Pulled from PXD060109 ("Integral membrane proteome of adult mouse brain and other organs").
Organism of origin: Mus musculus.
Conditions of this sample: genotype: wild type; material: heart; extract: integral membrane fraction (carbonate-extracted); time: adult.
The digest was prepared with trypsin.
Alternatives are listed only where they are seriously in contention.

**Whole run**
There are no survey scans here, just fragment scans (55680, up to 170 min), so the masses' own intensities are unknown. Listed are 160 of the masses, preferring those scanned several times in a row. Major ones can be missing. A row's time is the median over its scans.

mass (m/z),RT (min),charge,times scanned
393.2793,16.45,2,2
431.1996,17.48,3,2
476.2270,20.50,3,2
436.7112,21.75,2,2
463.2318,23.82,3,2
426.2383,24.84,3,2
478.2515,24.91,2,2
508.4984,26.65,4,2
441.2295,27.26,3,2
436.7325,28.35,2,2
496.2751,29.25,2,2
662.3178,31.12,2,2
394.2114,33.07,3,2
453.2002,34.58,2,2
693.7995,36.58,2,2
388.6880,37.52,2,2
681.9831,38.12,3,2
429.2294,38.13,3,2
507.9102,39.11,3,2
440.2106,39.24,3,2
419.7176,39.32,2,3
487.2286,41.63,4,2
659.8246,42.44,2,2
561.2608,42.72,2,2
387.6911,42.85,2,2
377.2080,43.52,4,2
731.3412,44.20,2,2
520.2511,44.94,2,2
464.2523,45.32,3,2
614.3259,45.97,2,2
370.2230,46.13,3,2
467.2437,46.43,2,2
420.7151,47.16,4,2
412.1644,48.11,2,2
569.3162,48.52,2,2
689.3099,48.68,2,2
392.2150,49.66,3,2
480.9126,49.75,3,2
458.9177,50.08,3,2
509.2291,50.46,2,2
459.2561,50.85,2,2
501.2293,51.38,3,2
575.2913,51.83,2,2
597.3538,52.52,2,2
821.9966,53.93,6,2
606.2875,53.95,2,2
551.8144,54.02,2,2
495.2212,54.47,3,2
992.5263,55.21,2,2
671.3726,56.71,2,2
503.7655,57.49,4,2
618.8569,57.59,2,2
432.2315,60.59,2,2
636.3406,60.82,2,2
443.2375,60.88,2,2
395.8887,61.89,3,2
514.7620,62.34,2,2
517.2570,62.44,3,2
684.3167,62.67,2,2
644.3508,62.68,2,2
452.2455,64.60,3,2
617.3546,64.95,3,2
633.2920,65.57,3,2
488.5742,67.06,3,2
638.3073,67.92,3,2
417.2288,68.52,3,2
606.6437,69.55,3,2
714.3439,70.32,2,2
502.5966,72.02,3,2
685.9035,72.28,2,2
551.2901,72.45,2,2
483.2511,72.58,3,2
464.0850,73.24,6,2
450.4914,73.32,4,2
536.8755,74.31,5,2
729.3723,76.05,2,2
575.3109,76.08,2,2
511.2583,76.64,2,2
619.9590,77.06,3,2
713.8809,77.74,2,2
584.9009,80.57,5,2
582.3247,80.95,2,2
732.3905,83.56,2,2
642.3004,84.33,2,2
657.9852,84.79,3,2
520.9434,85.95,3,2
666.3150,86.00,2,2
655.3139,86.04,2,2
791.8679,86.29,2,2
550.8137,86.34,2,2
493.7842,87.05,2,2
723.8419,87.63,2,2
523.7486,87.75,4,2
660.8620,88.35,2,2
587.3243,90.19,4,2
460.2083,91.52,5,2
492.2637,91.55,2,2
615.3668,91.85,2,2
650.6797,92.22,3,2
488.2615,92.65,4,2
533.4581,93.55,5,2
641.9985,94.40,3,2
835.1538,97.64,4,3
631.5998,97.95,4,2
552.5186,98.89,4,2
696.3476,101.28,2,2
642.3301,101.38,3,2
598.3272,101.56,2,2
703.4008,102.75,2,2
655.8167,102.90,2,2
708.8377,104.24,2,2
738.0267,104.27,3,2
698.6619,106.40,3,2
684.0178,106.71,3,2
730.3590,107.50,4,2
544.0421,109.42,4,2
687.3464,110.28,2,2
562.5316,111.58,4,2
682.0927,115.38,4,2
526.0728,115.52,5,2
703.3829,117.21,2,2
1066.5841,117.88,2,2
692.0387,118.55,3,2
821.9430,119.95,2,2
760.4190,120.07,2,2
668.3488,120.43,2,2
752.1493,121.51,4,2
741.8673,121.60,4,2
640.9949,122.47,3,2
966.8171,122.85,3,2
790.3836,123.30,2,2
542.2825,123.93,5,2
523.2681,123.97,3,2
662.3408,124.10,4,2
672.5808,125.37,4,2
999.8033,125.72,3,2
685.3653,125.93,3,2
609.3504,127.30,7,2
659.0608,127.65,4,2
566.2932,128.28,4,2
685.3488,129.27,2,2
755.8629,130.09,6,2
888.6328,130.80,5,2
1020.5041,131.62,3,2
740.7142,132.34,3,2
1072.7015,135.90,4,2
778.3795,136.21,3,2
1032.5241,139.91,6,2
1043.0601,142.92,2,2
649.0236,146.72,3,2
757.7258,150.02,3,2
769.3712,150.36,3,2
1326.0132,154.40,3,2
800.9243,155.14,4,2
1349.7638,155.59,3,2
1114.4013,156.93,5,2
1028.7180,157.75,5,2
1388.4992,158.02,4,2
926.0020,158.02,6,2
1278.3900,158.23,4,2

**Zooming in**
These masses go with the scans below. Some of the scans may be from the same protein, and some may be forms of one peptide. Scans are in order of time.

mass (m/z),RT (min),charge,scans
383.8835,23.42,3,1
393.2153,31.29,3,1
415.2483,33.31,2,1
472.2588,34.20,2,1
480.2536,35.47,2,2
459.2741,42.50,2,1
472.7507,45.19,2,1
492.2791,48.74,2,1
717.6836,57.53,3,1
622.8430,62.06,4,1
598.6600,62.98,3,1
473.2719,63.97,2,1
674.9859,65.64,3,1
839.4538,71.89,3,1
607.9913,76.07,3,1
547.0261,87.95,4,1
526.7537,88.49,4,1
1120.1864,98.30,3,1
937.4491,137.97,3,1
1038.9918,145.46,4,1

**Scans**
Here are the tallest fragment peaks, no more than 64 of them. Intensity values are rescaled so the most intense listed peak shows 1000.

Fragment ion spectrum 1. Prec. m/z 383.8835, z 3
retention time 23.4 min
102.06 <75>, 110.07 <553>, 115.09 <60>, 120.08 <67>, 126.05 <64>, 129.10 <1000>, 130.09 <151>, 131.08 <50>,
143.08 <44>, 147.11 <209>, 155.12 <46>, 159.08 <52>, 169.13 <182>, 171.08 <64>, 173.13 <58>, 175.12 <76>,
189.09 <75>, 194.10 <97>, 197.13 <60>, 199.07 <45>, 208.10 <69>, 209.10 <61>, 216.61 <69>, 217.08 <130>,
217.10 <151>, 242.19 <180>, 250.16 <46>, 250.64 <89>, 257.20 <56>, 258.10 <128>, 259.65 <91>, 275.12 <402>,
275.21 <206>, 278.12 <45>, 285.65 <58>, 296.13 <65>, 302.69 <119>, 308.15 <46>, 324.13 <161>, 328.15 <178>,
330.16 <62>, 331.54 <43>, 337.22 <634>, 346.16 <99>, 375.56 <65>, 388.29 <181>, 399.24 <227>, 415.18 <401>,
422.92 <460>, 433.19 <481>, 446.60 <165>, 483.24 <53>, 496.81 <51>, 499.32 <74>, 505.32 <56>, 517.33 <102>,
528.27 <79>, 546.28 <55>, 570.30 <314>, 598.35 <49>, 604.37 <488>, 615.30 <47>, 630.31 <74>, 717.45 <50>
Fragment matches:
m/z 102.06: imm(E)
m/z 110.07: imm(H)
m/z 129.10: y1-H2O
m/z 130.09: y1-NH3
m/z 131.08: int. AS-CO
m/z 147.11: y1
m/z 159.08: int. AS
m/z 189.09: int. SE-CO
m/z 199.07: int. SE-H2O
m/z 208.10: b4-H2O++
m/z 209.10: int. HA
m/z 217.08: int. SE
m/z 217.10: b4++
m/z 242.19: int. LK
m/z 250.16: y4-H2O++
m/z 257.20: y2-H2O
m/z 275.12: b2
m/z 275.21: y2
m/z 278.12: int. HAS-H2O
m/z 296.13: int. HAS
m/z 302.69: y5++
m/z 308.15: b6-H2O++
m/z 328.15: b3-H2O
m/z 330.16: int. ISE
m/z 346.16: b3
m/z 388.29: y3
m/z 415.18: b4-H2O
m/z 433.19: b4
m/z 499.32: y4-H2O
m/z 517.33: y4
m/z 528.27: b5-H2O
m/z 546.28: b5
m/z 604.37: y5
m/z 615.30: b6-H2O
m/z 717.45: y6
What it could be:
1. HHASISELKK	confident
From: Protein 4.1 (Epb41, P48193)

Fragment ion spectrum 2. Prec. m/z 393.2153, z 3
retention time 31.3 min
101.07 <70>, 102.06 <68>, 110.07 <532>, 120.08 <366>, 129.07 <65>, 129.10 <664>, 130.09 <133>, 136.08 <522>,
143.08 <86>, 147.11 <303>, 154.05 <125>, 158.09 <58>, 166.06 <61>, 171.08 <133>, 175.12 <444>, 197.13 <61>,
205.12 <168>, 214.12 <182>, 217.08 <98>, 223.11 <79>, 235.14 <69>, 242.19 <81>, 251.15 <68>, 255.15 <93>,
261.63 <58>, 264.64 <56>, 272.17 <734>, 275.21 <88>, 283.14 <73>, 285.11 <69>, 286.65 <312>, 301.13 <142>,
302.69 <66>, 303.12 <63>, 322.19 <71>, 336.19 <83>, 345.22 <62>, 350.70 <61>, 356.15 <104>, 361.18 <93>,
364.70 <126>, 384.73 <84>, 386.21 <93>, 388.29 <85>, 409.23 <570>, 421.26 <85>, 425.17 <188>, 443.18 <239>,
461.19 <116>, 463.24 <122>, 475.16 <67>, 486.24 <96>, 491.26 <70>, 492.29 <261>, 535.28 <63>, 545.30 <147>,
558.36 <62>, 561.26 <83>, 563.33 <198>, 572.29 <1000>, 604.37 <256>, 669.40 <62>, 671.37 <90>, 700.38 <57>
Against scan 1, the neutral mass is about 28.00 Da heavier. The peaks in common include that scan's y1, y2, y3, y5 and y5++. Moved by the same mass: that scan's b2 to 303.12, b4 to 461.19.
Fragment matches:
m/z 102.06: imm(E)
m/z 110.07: imm(H)
m/z 129.10: y1-H2O
m/z 130.09: y1-NH3
m/z 147.11: y1
m/z 166.06: b1
m/z 275.21: y2
m/z 285.11: b2-H2O
m/z 302.69: y5++
m/z 303.12: b2
m/z 356.15: b3-H2O
m/z 388.29: y3
m/z 443.18: b4-H2O
m/z 461.19: b4
m/z 604.37: y5
What it could be:
1. [Formyl]-HHASISELKK	fairly confident
From: Protein 4.1 (Epb41, P48193)

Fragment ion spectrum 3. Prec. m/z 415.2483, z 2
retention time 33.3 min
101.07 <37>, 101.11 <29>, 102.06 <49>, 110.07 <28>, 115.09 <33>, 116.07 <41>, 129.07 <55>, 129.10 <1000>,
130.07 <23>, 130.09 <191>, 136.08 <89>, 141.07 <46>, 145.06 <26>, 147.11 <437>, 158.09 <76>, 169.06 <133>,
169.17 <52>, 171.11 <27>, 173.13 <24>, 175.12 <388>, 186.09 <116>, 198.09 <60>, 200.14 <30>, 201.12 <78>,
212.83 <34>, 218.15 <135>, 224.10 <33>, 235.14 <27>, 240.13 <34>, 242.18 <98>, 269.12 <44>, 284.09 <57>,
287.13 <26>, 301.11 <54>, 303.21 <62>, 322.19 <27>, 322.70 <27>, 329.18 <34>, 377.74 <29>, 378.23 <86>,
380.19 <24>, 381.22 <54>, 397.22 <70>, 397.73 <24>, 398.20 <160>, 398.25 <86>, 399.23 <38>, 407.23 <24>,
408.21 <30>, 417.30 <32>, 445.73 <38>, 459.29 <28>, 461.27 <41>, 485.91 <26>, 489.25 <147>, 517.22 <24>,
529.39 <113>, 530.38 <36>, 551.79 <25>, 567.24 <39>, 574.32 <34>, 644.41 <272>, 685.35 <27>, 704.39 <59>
Fragment matches: no assignments
What it could be: no reliable match

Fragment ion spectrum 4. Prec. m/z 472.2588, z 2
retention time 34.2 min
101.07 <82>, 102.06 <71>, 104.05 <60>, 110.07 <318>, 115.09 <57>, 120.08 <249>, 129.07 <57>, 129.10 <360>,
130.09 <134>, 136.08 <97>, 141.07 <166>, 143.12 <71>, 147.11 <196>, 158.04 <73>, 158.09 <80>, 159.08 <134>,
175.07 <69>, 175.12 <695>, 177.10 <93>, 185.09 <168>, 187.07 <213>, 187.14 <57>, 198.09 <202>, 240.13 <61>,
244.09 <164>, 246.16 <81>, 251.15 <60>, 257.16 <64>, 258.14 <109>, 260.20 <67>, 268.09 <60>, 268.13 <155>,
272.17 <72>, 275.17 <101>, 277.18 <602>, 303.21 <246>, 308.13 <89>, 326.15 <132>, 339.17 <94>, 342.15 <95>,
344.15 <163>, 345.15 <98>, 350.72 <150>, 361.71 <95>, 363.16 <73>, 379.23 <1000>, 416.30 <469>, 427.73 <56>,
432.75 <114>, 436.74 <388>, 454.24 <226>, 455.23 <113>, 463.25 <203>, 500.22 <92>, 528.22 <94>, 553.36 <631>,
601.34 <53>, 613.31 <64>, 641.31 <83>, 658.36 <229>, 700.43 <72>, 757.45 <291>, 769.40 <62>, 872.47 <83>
Fragment matches:
m/z 110.07: imm(H)
m/z 120.08: imm(F)
m/z 158.09: y1-NH3
m/z 159.08: a2
m/z 175.12: y1
m/z 187.07: b2
m/z 244.09: b3
m/z 251.15: int. HL
m/z 277.18: y4++
m/z 303.21: y2
m/z 342.15: int. GFH
m/z 350.72: y5++
m/z 379.23: y6++
m/z 416.30: y3
m/z 427.73: y7-H2O++
m/z 436.74: y7++
m/z 463.25: precursor-H2O++
m/z 500.22: a5
m/z 528.22: b5
m/z 553.36: y4
m/z 700.43: y5
m/z 757.45: y6
m/z 769.40: b7
m/z 872.47: y7
What it could be:
1. ADGFHLKR	confident
From: Cytochrome c oxidase subunit 7A2-like, mitochondrial (Cox7a2l, Q61387)

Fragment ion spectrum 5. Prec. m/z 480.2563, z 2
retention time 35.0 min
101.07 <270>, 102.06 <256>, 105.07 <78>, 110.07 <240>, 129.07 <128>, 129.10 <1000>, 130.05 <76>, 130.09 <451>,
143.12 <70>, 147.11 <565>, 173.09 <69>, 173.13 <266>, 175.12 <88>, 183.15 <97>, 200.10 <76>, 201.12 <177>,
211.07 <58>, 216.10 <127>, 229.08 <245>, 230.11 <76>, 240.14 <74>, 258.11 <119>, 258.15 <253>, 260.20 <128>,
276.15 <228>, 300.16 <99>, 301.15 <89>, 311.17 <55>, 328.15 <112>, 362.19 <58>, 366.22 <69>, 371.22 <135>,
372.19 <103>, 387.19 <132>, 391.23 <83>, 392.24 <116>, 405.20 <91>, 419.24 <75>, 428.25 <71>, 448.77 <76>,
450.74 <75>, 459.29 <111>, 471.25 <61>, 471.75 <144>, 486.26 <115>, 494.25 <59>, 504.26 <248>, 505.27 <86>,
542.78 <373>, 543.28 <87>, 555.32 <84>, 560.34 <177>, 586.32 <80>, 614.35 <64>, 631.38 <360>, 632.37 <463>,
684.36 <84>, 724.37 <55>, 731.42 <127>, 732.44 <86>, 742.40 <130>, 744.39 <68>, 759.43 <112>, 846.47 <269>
Fragment matches:
m/z 102.06: imm(E)
m/z 129.10: y1-H2O
m/z 130.05: a1
m/z 130.09: y1-NH3
m/z 147.11: y1
m/z 211.07: b2-H2O
m/z 229.08: b2
m/z 258.15: y2-H2O
m/z 276.15: y2
m/z 300.16: a3
m/z 328.15: b3
m/z 366.22: y6++
m/z 387.19: y3-H2O
m/z 405.20: y3
m/z 471.25: precursor-H2O++
m/z 471.75: precursor-NH3++
m/z 486.26: y4-H2O
m/z 504.26: y4
m/z 555.32: b5
m/z 614.35: y5-H2O
m/z 632.37: y5
m/z 684.36: b6
m/z 731.42: y6
What it could be:
1. [Formyl]-EAVKVEEK	fairly confident
From: Protein 4.1 (Epb41, P48193)

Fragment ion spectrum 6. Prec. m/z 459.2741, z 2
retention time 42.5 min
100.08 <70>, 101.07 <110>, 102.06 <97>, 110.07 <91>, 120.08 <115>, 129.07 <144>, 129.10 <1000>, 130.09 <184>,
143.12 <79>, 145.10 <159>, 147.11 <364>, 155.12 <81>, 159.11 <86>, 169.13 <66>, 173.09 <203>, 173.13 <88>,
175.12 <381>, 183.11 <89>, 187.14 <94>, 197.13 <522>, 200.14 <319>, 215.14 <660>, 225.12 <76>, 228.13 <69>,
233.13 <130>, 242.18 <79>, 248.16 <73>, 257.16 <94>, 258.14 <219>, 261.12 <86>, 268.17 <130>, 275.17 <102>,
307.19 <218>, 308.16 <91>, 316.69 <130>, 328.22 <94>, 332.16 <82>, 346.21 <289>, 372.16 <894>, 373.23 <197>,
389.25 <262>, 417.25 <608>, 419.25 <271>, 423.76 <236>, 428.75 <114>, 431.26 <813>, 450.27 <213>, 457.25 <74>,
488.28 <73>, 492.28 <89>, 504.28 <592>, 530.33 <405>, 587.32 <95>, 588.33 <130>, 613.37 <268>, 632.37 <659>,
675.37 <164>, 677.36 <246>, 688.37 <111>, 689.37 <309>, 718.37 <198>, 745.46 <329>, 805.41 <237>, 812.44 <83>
Fragment matches:
m/z 145.10: a2
m/z 173.09: b2
m/z 175.12: y1
m/z 268.17: b3-H2O
m/z 316.69: y5++
m/z 373.23: y6++
m/z 389.25: y3
m/z 450.27: precursor-H2O++
m/z 632.37: y5
m/z 745.46: y6
What it could be:
1. TALDKTLR	fairly confident
From: Olfactory receptor 8A1 (Or8a1, Q60893)

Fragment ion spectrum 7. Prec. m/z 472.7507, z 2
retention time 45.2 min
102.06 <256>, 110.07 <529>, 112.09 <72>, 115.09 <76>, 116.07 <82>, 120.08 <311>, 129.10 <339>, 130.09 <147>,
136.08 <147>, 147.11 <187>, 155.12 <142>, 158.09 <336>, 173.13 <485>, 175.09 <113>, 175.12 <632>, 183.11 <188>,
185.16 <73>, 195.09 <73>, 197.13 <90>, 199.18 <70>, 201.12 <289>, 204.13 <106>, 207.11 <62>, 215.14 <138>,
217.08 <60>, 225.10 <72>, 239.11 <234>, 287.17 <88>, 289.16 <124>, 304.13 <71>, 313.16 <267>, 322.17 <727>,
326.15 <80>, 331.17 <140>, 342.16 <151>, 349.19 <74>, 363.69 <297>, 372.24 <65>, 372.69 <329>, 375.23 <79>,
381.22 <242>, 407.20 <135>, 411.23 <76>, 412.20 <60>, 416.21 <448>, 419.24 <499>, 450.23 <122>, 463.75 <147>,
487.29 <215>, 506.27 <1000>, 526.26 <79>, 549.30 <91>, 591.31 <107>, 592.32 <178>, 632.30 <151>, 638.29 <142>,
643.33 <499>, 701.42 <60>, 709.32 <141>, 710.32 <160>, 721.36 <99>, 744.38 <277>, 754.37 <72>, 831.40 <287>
Fragment matches:
m/z 110.07: imm(H)
m/z 112.09: imm(R-NH3)
m/z 120.08: imm(F)
m/z 158.09: y1-NH3
m/z 173.13: a2
m/z 175.12: y1
m/z 183.11: b2-H2O
m/z 201.12: b2
m/z 225.10: int. HS
m/z 239.11: int. TH
m/z 313.16: y5-H2O++
m/z 322.17: y5++
m/z 326.15: int. STH
m/z 363.69: y6-H2O++
m/z 372.69: y6++
m/z 407.20: y7-H2O++
m/z 416.21: y7++
m/z 419.24: y3
m/z 463.75: precursor-H2O++
m/z 506.27: y4
m/z 526.26: b5
m/z 643.33: y5
m/z 744.38: y6
m/z 831.40: y7
What it could be:
1. LSTHSPFR	confident
From: Protein 4.1 (Epb41, P48193)

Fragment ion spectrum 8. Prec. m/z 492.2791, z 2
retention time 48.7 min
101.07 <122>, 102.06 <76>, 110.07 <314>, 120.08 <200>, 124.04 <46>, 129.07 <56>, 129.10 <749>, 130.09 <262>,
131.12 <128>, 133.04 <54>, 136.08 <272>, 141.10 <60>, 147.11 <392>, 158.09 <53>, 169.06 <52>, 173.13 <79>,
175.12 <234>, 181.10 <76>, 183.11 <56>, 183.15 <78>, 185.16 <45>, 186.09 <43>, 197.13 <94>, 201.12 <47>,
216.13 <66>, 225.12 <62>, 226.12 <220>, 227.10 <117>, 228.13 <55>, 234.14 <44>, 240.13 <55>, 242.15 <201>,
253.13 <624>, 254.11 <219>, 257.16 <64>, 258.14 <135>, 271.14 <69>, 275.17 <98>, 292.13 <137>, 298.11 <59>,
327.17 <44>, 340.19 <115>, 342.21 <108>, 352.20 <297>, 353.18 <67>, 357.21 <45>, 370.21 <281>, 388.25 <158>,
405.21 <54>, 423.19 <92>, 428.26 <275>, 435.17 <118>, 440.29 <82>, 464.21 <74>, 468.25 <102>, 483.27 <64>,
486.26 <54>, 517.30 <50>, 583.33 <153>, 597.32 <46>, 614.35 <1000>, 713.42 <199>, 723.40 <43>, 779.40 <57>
Fragment matches:
m/z 101.07: imm(Q)
m/z 102.06: imm(E)
m/z 129.10: y1-H2O
m/z 130.09: y1-NH3
m/z 147.11: y1
m/z 197.13: int. VP
m/z 227.10: int. PE
m/z 242.15: int. LQ
m/z 253.13: b2-H2O
m/z 254.11: b2-NH3
m/z 257.16: y2-H2O
m/z 258.14: y2-NH3
m/z 271.14: b2
m/z 275.17: y2
m/z 340.19: int. PEL
m/z 342.21: a3
m/z 352.20: b3-H2O
m/z 353.18: b3-NH3
m/z 357.21: y6++
m/z 370.21: b3
m/z 388.25: y3
m/z 483.27: precursor-H2O++
m/z 517.30: y4
m/z 597.32: y5-NH3
m/z 614.35: y5
m/z 713.42: y6
What it could be:
1. [Formyl]-NKVPELQK	fairly confident
From: Cytochrome c oxidase subunit 7A2-like, mitochondrial (Cox7a2l, Q61387)

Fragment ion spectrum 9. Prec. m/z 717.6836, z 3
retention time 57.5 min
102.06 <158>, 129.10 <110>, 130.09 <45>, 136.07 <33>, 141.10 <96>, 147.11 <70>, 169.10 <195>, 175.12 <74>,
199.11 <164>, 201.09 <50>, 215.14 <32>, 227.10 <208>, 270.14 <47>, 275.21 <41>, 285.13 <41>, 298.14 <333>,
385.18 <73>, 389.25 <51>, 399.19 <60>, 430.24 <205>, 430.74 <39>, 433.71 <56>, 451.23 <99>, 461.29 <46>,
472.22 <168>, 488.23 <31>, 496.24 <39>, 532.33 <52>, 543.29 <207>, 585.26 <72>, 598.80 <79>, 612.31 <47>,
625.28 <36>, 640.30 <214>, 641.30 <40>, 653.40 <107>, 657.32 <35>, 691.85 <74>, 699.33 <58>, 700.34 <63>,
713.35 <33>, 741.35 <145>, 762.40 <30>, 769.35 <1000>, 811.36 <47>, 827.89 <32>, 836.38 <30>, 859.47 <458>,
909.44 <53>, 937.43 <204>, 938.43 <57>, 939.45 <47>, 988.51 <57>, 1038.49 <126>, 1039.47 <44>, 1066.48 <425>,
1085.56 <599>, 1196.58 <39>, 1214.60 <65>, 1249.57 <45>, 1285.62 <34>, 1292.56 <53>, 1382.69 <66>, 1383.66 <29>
Fragment matches:
m/z 102.06: imm(E)
m/z 129.10: y1-H2O
m/z 130.09: y1-NH3
m/z 141.10: int. PA-CO
m/z 147.11: y1
m/z 169.10: int. PA
m/z 199.11: int. PT
m/z 201.09: int. AE
m/z 227.10: int. EP
m/z 275.21: y2
m/z 285.13: b5++
m/z 298.14: int. EPA
m/z 385.18: b7++
m/z 399.19: int. PTEA
m/z 430.24: y7++
m/z 433.71: b8++
m/z 461.29: y3
m/z 472.22: b4
m/z 532.33: y4
m/z 543.29: y9++
m/z 585.26: int. PTEAW
m/z 598.80: y10-H2O++
m/z 625.28: int. PEPTEA
m/z 640.30: b6
m/z 691.85: y12++
m/z 741.35: a7
m/z 762.40: y6
m/z 769.35: b7
m/z 859.47: y7
m/z 909.44: a9
m/z 937.43: b9
m/z 988.51: y8
m/z 1038.49: a10
m/z 1066.48: b10
m/z 1085.56: y9
m/z 1196.58: y10-H2O
m/z 1214.60: y10
m/z 1285.62: y11
m/z 1292.56: b12
m/z 1382.69: y12
What it could be:
1. RGEEPAEPAEPEPTEAWKK	confident
From: a variant or close relative of Protein 4.1 (Epb41, P48193)

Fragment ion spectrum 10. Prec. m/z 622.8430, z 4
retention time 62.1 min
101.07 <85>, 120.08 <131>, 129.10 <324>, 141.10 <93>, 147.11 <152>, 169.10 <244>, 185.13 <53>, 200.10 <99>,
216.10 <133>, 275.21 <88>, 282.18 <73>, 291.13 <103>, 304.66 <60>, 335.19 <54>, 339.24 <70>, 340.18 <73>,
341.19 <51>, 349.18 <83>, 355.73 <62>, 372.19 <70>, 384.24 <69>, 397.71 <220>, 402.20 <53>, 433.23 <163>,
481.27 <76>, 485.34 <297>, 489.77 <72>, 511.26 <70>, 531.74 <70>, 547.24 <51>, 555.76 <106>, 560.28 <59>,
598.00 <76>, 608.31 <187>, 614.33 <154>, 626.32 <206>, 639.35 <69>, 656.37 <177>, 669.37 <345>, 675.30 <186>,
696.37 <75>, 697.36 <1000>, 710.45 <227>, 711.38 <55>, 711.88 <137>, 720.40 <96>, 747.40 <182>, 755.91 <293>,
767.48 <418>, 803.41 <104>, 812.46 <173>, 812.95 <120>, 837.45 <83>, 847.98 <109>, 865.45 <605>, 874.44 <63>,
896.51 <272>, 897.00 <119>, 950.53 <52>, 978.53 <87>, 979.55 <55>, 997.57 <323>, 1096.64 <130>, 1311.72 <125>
Fragment matches:
m/z 101.07: imm(Q)
m/z 129.10: y1-H2O
m/z 141.10: int. AP-CO
m/z 147.11: y1
m/z 169.10: int. AP
m/z 185.13: int. AI
m/z 200.10: int. AQ
m/z 216.10: int. QS
m/z 275.21: y2
m/z 282.18: int. PAI
m/z 304.66: b6-H2O++
m/z 339.24: int. PIK
m/z 340.18: b7-H2O++
m/z 341.19: b3
m/z 349.18: b7++
m/z 355.73: y7++
m/z 384.24: y8++
m/z 397.71: b8++
m/z 433.23: b9++
m/z 481.27: int. PAIAQ
m/z 485.34: y4
m/z 489.77: b10++
m/z 598.00: y18+++
m/z 608.31: b6-H2O
m/z 626.32: b6
m/z 656.37: y13++
m/z 669.37: a7
m/z 697.36: b7
m/z 710.45: y7
m/z 711.88: y14-NH3++
m/z 720.40: y14++
m/z 747.40: y15-NH3++
m/z 755.91: y15++
m/z 767.48: y8
m/z 812.46: y16++
m/z 837.45: a9
m/z 847.98: y17++
m/z 865.45: b9
m/z 896.51: y9
m/z 978.53: b10
m/z 979.55: y10-H2O
m/z 997.57: y10
m/z 1096.64: y11
m/z 1311.72: y13
What it could be:
1. SPRPTSAPAIAQSQVTEGPGAPIKK	confident
From: Protein 4.1 (Epb41, P48193)

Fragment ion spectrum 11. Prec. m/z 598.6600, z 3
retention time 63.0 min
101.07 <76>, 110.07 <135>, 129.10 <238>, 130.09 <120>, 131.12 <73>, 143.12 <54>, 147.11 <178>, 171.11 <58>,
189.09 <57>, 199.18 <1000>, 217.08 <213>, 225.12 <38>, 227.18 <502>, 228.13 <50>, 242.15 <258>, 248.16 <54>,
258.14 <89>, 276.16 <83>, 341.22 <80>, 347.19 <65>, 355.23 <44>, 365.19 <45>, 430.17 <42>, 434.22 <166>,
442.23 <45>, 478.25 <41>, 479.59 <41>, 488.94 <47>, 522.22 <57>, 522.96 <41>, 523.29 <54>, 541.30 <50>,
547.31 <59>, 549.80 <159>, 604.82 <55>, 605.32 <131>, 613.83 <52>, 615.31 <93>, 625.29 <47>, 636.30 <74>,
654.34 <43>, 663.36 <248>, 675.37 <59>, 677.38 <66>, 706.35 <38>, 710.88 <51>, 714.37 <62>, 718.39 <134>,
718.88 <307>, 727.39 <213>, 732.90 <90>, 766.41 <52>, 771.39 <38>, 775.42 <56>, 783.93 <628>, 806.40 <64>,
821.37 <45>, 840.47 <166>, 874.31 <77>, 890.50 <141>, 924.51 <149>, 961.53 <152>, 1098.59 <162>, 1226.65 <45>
Fragment matches:
m/z 110.07: imm(H)
m/z 129.10: y1-H2O
m/z 130.09: y1-NH3
m/z 147.11: y1
m/z 189.09: a2
m/z 217.08: b2
m/z 248.16: y2
m/z 478.25: y4
m/z 488.94: y13+++
m/z 615.31: y5
m/z 675.37: y12-H2O++
m/z 714.37: y6
m/z 732.90: y13++
m/z 771.39: b7
m/z 924.51: y8
What it could be:
1. SEIPTKDVPIVHTETK	confident
From: Protein 4.1 (Epb41, P48193)

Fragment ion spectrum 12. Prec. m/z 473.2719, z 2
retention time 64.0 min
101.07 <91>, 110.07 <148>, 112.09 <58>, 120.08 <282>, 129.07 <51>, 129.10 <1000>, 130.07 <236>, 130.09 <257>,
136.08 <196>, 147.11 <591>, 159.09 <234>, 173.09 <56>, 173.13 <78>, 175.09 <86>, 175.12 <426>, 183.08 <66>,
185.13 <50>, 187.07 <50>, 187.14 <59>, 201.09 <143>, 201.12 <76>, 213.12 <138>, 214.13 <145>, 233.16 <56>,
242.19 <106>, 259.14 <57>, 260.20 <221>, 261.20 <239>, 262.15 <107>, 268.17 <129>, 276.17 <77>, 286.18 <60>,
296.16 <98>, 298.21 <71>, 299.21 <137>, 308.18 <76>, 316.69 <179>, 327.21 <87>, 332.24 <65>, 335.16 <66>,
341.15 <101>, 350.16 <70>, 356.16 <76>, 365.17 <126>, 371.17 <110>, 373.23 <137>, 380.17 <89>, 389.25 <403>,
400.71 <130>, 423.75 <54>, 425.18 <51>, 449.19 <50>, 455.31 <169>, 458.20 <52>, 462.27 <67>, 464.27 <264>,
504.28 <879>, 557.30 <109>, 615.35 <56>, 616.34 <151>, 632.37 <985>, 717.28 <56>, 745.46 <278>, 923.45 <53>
Fragment matches:
m/z 112.09: imm(R-NH3)
m/z 173.09: a2
m/z 175.12: y1
m/z 183.08: b2-H2O
m/z 201.09: b2
m/z 286.18: a3
m/z 296.16: b3-H2O
m/z 308.18: y5-NH3++
m/z 316.69: y5++
m/z 373.23: y6++
m/z 389.25: y3
m/z 464.27: precursor-H2O++
m/z 557.30: b5
m/z 615.35: y5-NH3
m/z 632.37: y5
m/z 745.46: y6
What it could be:
1. [Formyl]-TALDKTLR	tentative
2. T[Formyl]ALDKTLR	doubtful
3. EAISERIK	doubtful
4. [Formyl]-TALKDTLR	doubtful
From: Olfactory receptor 8A1 (Or8a1, Q60893), if the peptide is right

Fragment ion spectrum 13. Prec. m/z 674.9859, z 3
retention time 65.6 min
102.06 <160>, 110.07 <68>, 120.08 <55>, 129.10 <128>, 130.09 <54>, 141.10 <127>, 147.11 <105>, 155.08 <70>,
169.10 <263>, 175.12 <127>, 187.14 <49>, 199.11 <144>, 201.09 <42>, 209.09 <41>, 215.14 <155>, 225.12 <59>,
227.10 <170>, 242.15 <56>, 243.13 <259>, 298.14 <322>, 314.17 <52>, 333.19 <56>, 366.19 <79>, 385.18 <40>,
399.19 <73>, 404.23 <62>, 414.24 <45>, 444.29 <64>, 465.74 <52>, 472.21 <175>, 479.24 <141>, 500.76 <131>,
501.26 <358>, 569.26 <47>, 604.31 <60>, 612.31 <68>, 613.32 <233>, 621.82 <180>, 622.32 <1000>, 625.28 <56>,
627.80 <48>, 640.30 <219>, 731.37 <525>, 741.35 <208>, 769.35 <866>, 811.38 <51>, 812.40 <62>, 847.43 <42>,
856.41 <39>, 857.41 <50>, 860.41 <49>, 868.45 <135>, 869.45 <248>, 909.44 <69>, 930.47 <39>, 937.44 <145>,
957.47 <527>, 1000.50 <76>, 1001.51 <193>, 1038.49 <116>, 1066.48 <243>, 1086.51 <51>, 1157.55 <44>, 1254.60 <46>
Relative to scan 9, the neutral mass is about 128.09 Da lighter. Recurring here: that scan's b4, b6, b7, b7++, b9, b10 and y1. Shifted by that mass, divided by the ion's charge: that scan's y3 to 333.19 (y2 here), y4 to 404.23 (y3 here), y7 to 731.37 (y6 here), y7++ to 366.19 (y6++ here), y8 to 860.41 (y7 here).
Fragment matches:
m/z 102.06: imm(E)
m/z 129.10: y1-H2O
m/z 130.09: y1-NH3
m/z 147.11: y1
m/z 298.14: int. EPA
m/z 333.19: y2
m/z 366.19: y6++
m/z 385.18: b7++
m/z 399.19: int. PTEA
m/z 404.23: y3
m/z 472.21: b4
m/z 479.24: y8++
m/z 612.31: a6
m/z 625.28: int. PEPTEA
m/z 627.80: y11++
m/z 640.30: b6
m/z 731.37: y6
m/z 741.35: a7
m/z 769.35: b7
m/z 860.41: y7
m/z 909.44: a9
m/z 937.44: b9
m/z 957.47: y8
m/z 1038.49: a10
m/z 1066.48: b10
m/z 1086.51: y9
m/z 1157.55: y10
m/z 1254.60: y11
What it could be:
1. RGEEPAEPAEPEPTEAWK	confident
From: Protein 4.1 (Epb41, P48193)

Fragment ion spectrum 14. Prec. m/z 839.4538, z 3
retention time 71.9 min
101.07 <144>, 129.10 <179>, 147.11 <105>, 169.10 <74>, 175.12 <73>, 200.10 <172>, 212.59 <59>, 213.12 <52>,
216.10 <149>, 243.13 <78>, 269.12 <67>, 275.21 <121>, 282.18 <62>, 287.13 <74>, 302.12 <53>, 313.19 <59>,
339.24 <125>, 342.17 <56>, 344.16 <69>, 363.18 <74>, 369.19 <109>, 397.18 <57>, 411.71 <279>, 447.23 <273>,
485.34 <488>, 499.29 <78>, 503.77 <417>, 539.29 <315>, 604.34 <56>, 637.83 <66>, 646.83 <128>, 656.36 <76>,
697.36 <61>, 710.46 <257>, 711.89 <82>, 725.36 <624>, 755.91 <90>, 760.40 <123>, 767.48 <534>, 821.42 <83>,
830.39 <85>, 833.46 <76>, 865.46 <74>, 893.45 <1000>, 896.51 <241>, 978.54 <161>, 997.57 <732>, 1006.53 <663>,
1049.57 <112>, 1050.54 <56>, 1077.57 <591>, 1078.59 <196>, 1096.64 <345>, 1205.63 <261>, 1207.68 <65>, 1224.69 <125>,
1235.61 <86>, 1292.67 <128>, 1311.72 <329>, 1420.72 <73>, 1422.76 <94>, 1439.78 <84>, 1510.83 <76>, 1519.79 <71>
Relative to scan 10, the neutral mass is about 28.00 Da heavier. The peaks in common include scan 10's y4, y7, y8, y9, y10, y11, y13 and y15++. Moved by the same mass, divided by the ion's charge: scan 10's b3 to 369.19, b7 to 725.36, b7++ to 363.18, b8++ to 411.71, b9 to 893.45.
Fragment matches:
m/z 101.07: imm(Q)
m/z 129.10: y1-H2O
m/z 147.11: y1
m/z 169.10: int. AP
m/z 200.10: int. AQ
m/z 216.10: int. QS
m/z 269.12: int. AQS-H2O
m/z 275.21: y2
m/z 282.18: int. PAI
m/z 287.13: int. AQS
m/z 313.19: int. IAQ
m/z 339.24: int. PIK
m/z 344.16: int. QSQ
m/z 363.18: b7++
m/z 369.19: b3
m/z 411.71: b8++
m/z 447.23: b9++
m/z 485.34: y4
m/z 499.29: y10++
m/z 503.77: b10++
m/z 539.29: b11++
m/z 604.34: y12-NH3++
m/z 637.83: b13-H2O++
m/z 646.83: b13++
m/z 697.36: a7
m/z 710.46: y7
m/z 711.89: y14-NH3++
m/z 725.36: b7
m/z 755.91: y15++
m/z 760.40: b15++
m/z 767.48: y8
m/z 833.46: precursor-H2O+++
m/z 865.46: a9
m/z 893.45: b9
m/z 896.51: y9
m/z 997.57: y10
m/z 1006.53: b10
m/z 1049.57: a11
m/z 1077.57: b11
m/z 1096.64: y11
m/z 1205.63: b12
m/z 1224.69: y12
m/z 1292.67: b13
m/z 1311.72: y13
m/z 1420.72: b14
m/z 1422.76: y14-NH3
m/z 1439.78: y14
m/z 1510.83: y15
m/z 1519.79: b15
What it could be:
1. [Formyl]-SPRPTSAPAIAQSQVTEGPGAPIKK	tentative
2. S[Formyl]PRPTSAPAIAQSQVTEGPGAPIKK	doubtful
From: Protein 4.1 (Epb41, P48193)

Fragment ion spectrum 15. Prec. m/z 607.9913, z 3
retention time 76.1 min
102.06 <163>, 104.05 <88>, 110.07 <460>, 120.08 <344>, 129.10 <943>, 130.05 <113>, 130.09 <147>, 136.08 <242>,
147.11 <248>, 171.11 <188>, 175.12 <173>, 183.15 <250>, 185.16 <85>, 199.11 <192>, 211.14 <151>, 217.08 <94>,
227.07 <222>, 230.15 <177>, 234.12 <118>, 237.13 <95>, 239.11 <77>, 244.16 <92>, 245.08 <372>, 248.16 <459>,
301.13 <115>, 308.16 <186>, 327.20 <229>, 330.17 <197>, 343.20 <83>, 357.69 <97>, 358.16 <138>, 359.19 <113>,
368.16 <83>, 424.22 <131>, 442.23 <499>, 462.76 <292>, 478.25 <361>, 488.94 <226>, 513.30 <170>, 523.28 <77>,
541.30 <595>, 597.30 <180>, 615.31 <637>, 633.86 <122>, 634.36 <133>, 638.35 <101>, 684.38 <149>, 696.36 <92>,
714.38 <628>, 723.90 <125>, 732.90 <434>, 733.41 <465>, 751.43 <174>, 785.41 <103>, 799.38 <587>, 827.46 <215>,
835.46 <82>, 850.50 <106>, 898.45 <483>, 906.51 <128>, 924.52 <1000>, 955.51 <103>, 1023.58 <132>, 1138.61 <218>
Relative to scan 11, the neutral mass is about 27.99 Da heavier. Recurring here: that scan's y1, y2, y4, y5, y6, y8, y13++ and y13+++. Moved by the same mass: that scan's b2 to 245.08, b7 to 799.38.
Fragment matches:
m/z 102.06: imm(E)
m/z 110.07: imm(H)
m/z 129.10: y1-H2O
m/z 130.09: y1-NH3
m/z 147.11: y1
m/z 171.11: int. PT-CO
m/z 183.15: int. IP-CO
m/z 199.11: int. PT
m/z 211.14: int. IP
m/z 217.08: a2
m/z 227.07: b2-H2O
m/z 230.15: y2-H2O
m/z 237.13: int. VH
m/z 239.11: int. HT
m/z 245.08: b2
m/z 248.16: y2
m/z 308.16: y5++
m/z 327.20: int. PTK
m/z 330.17: a3
m/z 343.20: int. KDV
m/z 357.69: y6++
m/z 358.16: b3
m/z 359.19: y3-H2O
m/z 368.16: int. HTE
m/z 442.23: int. PTKD
m/z 462.76: y8++
m/z 478.25: y4
m/z 488.94: y13+++
m/z 541.30: int. PTKDV
m/z 597.30: y5-H2O
m/z 615.31: y5
m/z 633.86: y11++
m/z 634.36: y11++ isotope
m/z 638.35: int. PTKDVP
m/z 684.38: y12++
m/z 696.36: y6-H2O
m/z 714.38: y6
m/z 723.90: y13-H2O++
m/z 732.90: y13++
m/z 733.41: y13++ isotope
m/z 799.38: b7
m/z 827.46: y7
m/z 898.45: b8
m/z 906.51: y8-H2O
m/z 924.52: y8
m/z 1023.58: y9
m/z 1138.61: y10
What it could be:
1. [Formyl]-SEIPTKDVPIVHTETK	tentative
2. S[Formyl]EIPTKDVPIVHTETK	doubtful
From: Protein 4.1 (Epb41, P48193)

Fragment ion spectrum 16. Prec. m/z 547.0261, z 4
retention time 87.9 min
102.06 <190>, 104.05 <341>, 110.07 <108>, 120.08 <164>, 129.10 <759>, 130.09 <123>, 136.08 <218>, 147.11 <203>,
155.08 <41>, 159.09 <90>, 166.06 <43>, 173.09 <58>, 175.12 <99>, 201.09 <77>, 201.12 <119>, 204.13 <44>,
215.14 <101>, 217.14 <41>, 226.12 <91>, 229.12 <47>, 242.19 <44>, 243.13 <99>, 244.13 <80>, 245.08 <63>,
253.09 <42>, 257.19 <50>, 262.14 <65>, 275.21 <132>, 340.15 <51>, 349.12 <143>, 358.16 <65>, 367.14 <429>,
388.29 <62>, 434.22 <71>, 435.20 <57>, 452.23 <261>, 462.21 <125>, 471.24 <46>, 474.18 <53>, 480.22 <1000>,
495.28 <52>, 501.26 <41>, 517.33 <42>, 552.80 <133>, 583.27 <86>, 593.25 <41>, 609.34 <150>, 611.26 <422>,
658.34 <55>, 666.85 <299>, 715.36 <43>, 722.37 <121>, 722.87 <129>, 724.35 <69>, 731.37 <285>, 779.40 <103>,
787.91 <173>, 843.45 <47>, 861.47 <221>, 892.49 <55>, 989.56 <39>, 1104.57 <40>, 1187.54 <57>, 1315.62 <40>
Fragment matches:
m/z 102.06: imm(E)
m/z 104.05: imm(M)
m/z 110.07: imm(H)
m/z 129.10: y1-H2O
m/z 130.09: y1-NH3
m/z 147.11: y1
m/z 166.06: b1
m/z 201.12: int. DL-CO
m/z 215.14: int. LE-CO
m/z 229.12: int. DL
m/z 242.19: int. IK
m/z 243.13: int. LE
m/z 244.13: int. DK
m/z 245.08: int. ED
m/z 253.09: b2
m/z 257.19: y2-H2O
m/z 275.21: y2
m/z 340.15: int. LED-H2O
m/z 349.12: b3-H2O
m/z 358.16: int. LED
m/z 367.14: b3
m/z 388.29: y3
m/z 452.23: a4
m/z 462.21: b4-H2O
m/z 474.18: int. SQEE
m/z 480.22: b4
m/z 495.28: y8++
m/z 517.33: y4
m/z 552.80: y9++
m/z 583.27: a5
m/z 593.25: b5-H2O
m/z 609.34: y10++
m/z 611.26: b5
m/z 658.34: y11-NH3++
m/z 666.85: y11++
m/z 722.37: y12-H2O++
m/z 722.87: y12-H2O++ isotope
m/z 724.35: b6
m/z 731.37: y12++
m/z 779.40: y13-NH3++
m/z 787.91: y13++
m/z 843.45: y7-H2O
m/z 861.47: y7
m/z 989.56: y8
m/z 1104.57: y9
What it could be:
1. [Formyl]-HSNLMLEDLDKSQEEIKK	leaning
2. HS[Formyl]NLMLEDLDKSQEEIKK	doubtful
From: Protein 4.1 (Epb41, P48193)

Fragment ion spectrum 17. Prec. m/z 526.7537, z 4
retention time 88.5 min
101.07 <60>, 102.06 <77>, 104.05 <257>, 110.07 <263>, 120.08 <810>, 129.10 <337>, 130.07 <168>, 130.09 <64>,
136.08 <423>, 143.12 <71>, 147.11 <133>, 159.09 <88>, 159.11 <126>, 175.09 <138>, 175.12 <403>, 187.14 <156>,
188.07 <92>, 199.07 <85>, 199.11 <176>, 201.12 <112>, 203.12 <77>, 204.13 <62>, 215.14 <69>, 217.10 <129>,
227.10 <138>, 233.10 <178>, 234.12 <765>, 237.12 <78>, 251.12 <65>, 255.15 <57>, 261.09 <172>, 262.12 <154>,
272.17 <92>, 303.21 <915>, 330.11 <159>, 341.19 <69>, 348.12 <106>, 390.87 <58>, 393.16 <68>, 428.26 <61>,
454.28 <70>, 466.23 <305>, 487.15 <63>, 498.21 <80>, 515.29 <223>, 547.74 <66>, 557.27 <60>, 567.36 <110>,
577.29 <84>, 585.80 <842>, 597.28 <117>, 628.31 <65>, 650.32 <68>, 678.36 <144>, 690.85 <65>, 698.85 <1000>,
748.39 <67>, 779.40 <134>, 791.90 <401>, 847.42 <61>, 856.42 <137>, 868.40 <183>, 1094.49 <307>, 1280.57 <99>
Fragment matches:
m/z 102.06: imm(E)
m/z 104.05: imm(M)
m/z 120.08: imm(F)
m/z 159.09: imm(W)
m/z 175.12: y1
m/z 199.11: int. PE-CO
m/z 227.10: int. PE
m/z 233.10: int. ME-CO
m/z 234.12: a2
m/z 261.09: int. ME
m/z 262.12: b2
m/z 303.21: y2
m/z 330.11: int. MES-H2O
m/z 341.19: int. RPS
m/z 348.12: int. MES
m/z 390.87: y9+++
m/z 393.16: b3
m/z 466.23: y11+++
m/z 577.29: y9-NH3++
m/z 585.80: y9++
m/z 650.32: y10++
m/z 698.85: y11++
m/z 748.39: y12++
m/z 791.90: y13++
m/z 847.42: y14-H2O++
m/z 856.42: y14++
What it could be:
1. NFMESVPEPRPSEWDKR	confident
From: Protein 4.1 (Epb41, P48193)

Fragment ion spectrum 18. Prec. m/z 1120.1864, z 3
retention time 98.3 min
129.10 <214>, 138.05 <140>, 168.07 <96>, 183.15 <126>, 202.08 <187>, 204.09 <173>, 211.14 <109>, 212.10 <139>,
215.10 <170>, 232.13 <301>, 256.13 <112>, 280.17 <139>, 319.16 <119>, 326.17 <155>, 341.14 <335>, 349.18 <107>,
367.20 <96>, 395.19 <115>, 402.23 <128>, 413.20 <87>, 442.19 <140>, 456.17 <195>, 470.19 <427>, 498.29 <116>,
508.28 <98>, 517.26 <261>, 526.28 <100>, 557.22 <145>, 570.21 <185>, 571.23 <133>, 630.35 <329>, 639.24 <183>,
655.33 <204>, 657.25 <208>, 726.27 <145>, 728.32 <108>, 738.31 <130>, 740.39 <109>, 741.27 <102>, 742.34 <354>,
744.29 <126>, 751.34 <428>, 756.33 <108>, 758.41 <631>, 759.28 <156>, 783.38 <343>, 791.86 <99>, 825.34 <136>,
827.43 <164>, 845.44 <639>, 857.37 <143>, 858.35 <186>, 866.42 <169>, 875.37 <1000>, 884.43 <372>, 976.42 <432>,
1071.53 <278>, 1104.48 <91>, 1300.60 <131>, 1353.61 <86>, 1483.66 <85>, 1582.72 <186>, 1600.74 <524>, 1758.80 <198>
Fragment matches: no assignments
What it could be: unknown

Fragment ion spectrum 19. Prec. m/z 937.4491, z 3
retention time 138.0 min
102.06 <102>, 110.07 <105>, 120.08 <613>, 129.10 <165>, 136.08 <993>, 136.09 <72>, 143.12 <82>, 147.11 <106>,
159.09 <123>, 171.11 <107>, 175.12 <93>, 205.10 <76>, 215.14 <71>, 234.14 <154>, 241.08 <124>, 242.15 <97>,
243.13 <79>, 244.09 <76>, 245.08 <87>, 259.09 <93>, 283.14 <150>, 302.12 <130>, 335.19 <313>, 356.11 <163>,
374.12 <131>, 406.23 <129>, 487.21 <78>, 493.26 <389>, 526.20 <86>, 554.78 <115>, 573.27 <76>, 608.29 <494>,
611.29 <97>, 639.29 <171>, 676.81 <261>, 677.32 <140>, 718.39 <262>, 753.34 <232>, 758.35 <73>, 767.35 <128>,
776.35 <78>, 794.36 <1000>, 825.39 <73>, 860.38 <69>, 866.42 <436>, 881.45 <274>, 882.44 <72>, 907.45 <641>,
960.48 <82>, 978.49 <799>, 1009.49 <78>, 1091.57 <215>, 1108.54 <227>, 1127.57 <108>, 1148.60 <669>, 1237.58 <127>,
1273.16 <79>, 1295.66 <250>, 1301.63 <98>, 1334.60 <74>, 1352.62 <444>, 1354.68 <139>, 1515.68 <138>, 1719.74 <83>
Fragment matches:
m/z 102.06: imm(E)
m/z 110.07: imm(H)
m/z 120.08: imm(F)
m/z 129.10: y1-H2O
m/z 136.08: imm(Y)
m/z 143.12: int. GL-CO
m/z 147.11: y1
m/z 159.09: y3-H2O++
m/z 171.11: int. GL
m/z 205.10: int. FG
m/z 215.14: int. LE-CO
m/z 234.14: y2
m/z 241.08: int. EE-H2O
m/z 242.15: int. GLA
m/z 243.13: int. LE
m/z 245.08: int. ED
m/z 259.09: int. EE
m/z 335.19: y3
m/z 356.11: int. EED-H2O
m/z 374.12: int. EED
m/z 406.23: y4
m/z 493.26: y5
m/z 526.20: b4
m/z 554.78: b9++
m/z 608.29: y6
m/z 611.29: a5
m/z 639.29: b5
m/z 676.81: b11++
m/z 753.34: b6
m/z 776.35: y7-H2O
m/z 794.36: y7
m/z 860.38: b14++
m/z 866.42: b7
m/z 907.45: y8
m/z 960.48: y9-H2O
m/z 978.49: y9
m/z 1091.57: y10
m/z 1108.54: b9
m/z 1148.60: y11
m/z 1237.58: b10
m/z 1295.66: y12
m/z 1334.60: b11-H2O
m/z 1352.62: b11
m/z 1515.68: b12
What it could be:
1. VC[Carbamidomethyl]EHLNLLEEDYFGLALWDSATSK	confident
From: Protein 4.1 (Epb41, P48193)

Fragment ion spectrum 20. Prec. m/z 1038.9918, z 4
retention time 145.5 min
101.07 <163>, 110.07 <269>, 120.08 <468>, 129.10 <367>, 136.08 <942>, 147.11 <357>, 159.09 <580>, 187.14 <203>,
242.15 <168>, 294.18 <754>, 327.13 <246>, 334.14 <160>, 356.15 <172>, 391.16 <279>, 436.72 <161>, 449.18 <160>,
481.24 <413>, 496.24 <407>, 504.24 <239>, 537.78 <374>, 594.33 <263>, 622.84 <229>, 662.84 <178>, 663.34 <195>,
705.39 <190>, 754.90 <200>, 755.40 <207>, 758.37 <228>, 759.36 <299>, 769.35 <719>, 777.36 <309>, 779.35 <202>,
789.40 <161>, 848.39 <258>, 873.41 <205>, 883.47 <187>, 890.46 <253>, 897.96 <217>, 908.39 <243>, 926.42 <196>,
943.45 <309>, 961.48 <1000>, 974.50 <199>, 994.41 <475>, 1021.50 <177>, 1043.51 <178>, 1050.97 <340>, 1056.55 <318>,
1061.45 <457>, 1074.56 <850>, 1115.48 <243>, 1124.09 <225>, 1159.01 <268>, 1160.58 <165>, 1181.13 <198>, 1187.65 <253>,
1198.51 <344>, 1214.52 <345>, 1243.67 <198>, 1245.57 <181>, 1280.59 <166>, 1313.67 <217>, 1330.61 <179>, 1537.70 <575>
Fragment matches:
m/z 101.07: imm(Q)
m/z 110.07: imm(H)
m/z 120.08: imm(F)
m/z 129.10: y1-H2O
m/z 136.08: imm(Y)
m/z 147.11: y1
m/z 242.15: int. IQ
m/z 294.18: y2
m/z 496.24: y4
m/z 758.37: y6
m/z 759.36: b7-H2O
m/z 769.35: y13++
m/z 777.36: b7
m/z 890.46: b8
m/z 908.39: y15++
m/z 943.45: b9-H2O
m/z 961.48: b9
m/z 994.41: y17++
m/z 1050.97: y18++
m/z 1056.55: b10-H2O
m/z 1061.45: y9
m/z 1074.56: b10
m/z 1115.48: y19++
m/z 1159.01: y20++
m/z 1187.65: b11
m/z 1198.51: y10
m/z 1214.52: y21-NH3++
m/z 1313.67: b13-H2O
m/z 1537.70: y13
What it could be:
1. LPC[Carbamidomethyl]SFATLALLGSYTIQSELGDYDPELHGMDYVSDFK	confident
From: Protein 4.1 (Epb41, P48193)

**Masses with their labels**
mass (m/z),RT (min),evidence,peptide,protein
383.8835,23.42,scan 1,HHASISELKK,Epb41
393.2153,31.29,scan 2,[Formyl]-HHASISELKK,Epb41
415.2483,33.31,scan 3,unknown,-
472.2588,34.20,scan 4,ADGFHLKR,Cox7a2l
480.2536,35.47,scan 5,[Formyl]-EAVKVEEK,Epb41
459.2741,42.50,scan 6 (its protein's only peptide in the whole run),TALDKTLR,Or8a1 (rests on one peptide)
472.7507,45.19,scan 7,LSTHSPFR,Epb41
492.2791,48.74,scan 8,[Formyl]-NKVPELQK,Cox7a2l
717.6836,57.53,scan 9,RGEEPAEPAEPEPTEAWKK,a variant or close relative of Epb41
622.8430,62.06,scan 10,SPRPTSAPAIAQSQVTEGPGAPIKK,Epb41
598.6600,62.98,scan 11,SEIPTKDVPIVHTETK,Epb41
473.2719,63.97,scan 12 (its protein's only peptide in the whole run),[Formyl]-TALDKTLR (only a guess),"Or8a1, if the peptide is right (rests on one peptide)"
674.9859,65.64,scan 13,RGEEPAEPAEPEPTEAWK,Epb41
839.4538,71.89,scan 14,[Formyl]-SPRPTSAPAIAQSQVTEGPGAPIKK (site uncertain),Epb41
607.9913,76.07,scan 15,[Formyl]-SEIPTKDVPIVHTETK (site uncertain),Epb41
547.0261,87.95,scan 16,[Formyl]-HSNLMLEDLDKSQEEIKK (site uncertain),Epb41
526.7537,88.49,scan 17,NFMESVPEPRPSEWDKR,Epb41
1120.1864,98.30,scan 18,unknown,-
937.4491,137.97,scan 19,VC[Carbamidomethyl]EHLNLLEEDYFGLALWDSATSK,Epb41
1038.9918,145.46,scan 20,LPC[Carbamidomethyl]SFATLALLGSYTIQSELGDYDPELHGMDYVSDFK,Epb41

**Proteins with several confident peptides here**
- Scans 1, 2, 5, 7, 9, 10, 11, 13, 14, 15, 16, 17, 19 and 20: 11 peptides of Protein 4.1 (Epb41, P48193) or of its close relatives.
- Scans 4 and 8: 2 peptides of Cytochrome c oxidase subunit 7A2-like, mitochondrial (Cox7a2l, Q61387). These scans cover residues 57-64 and 69-76 of its 111 residues.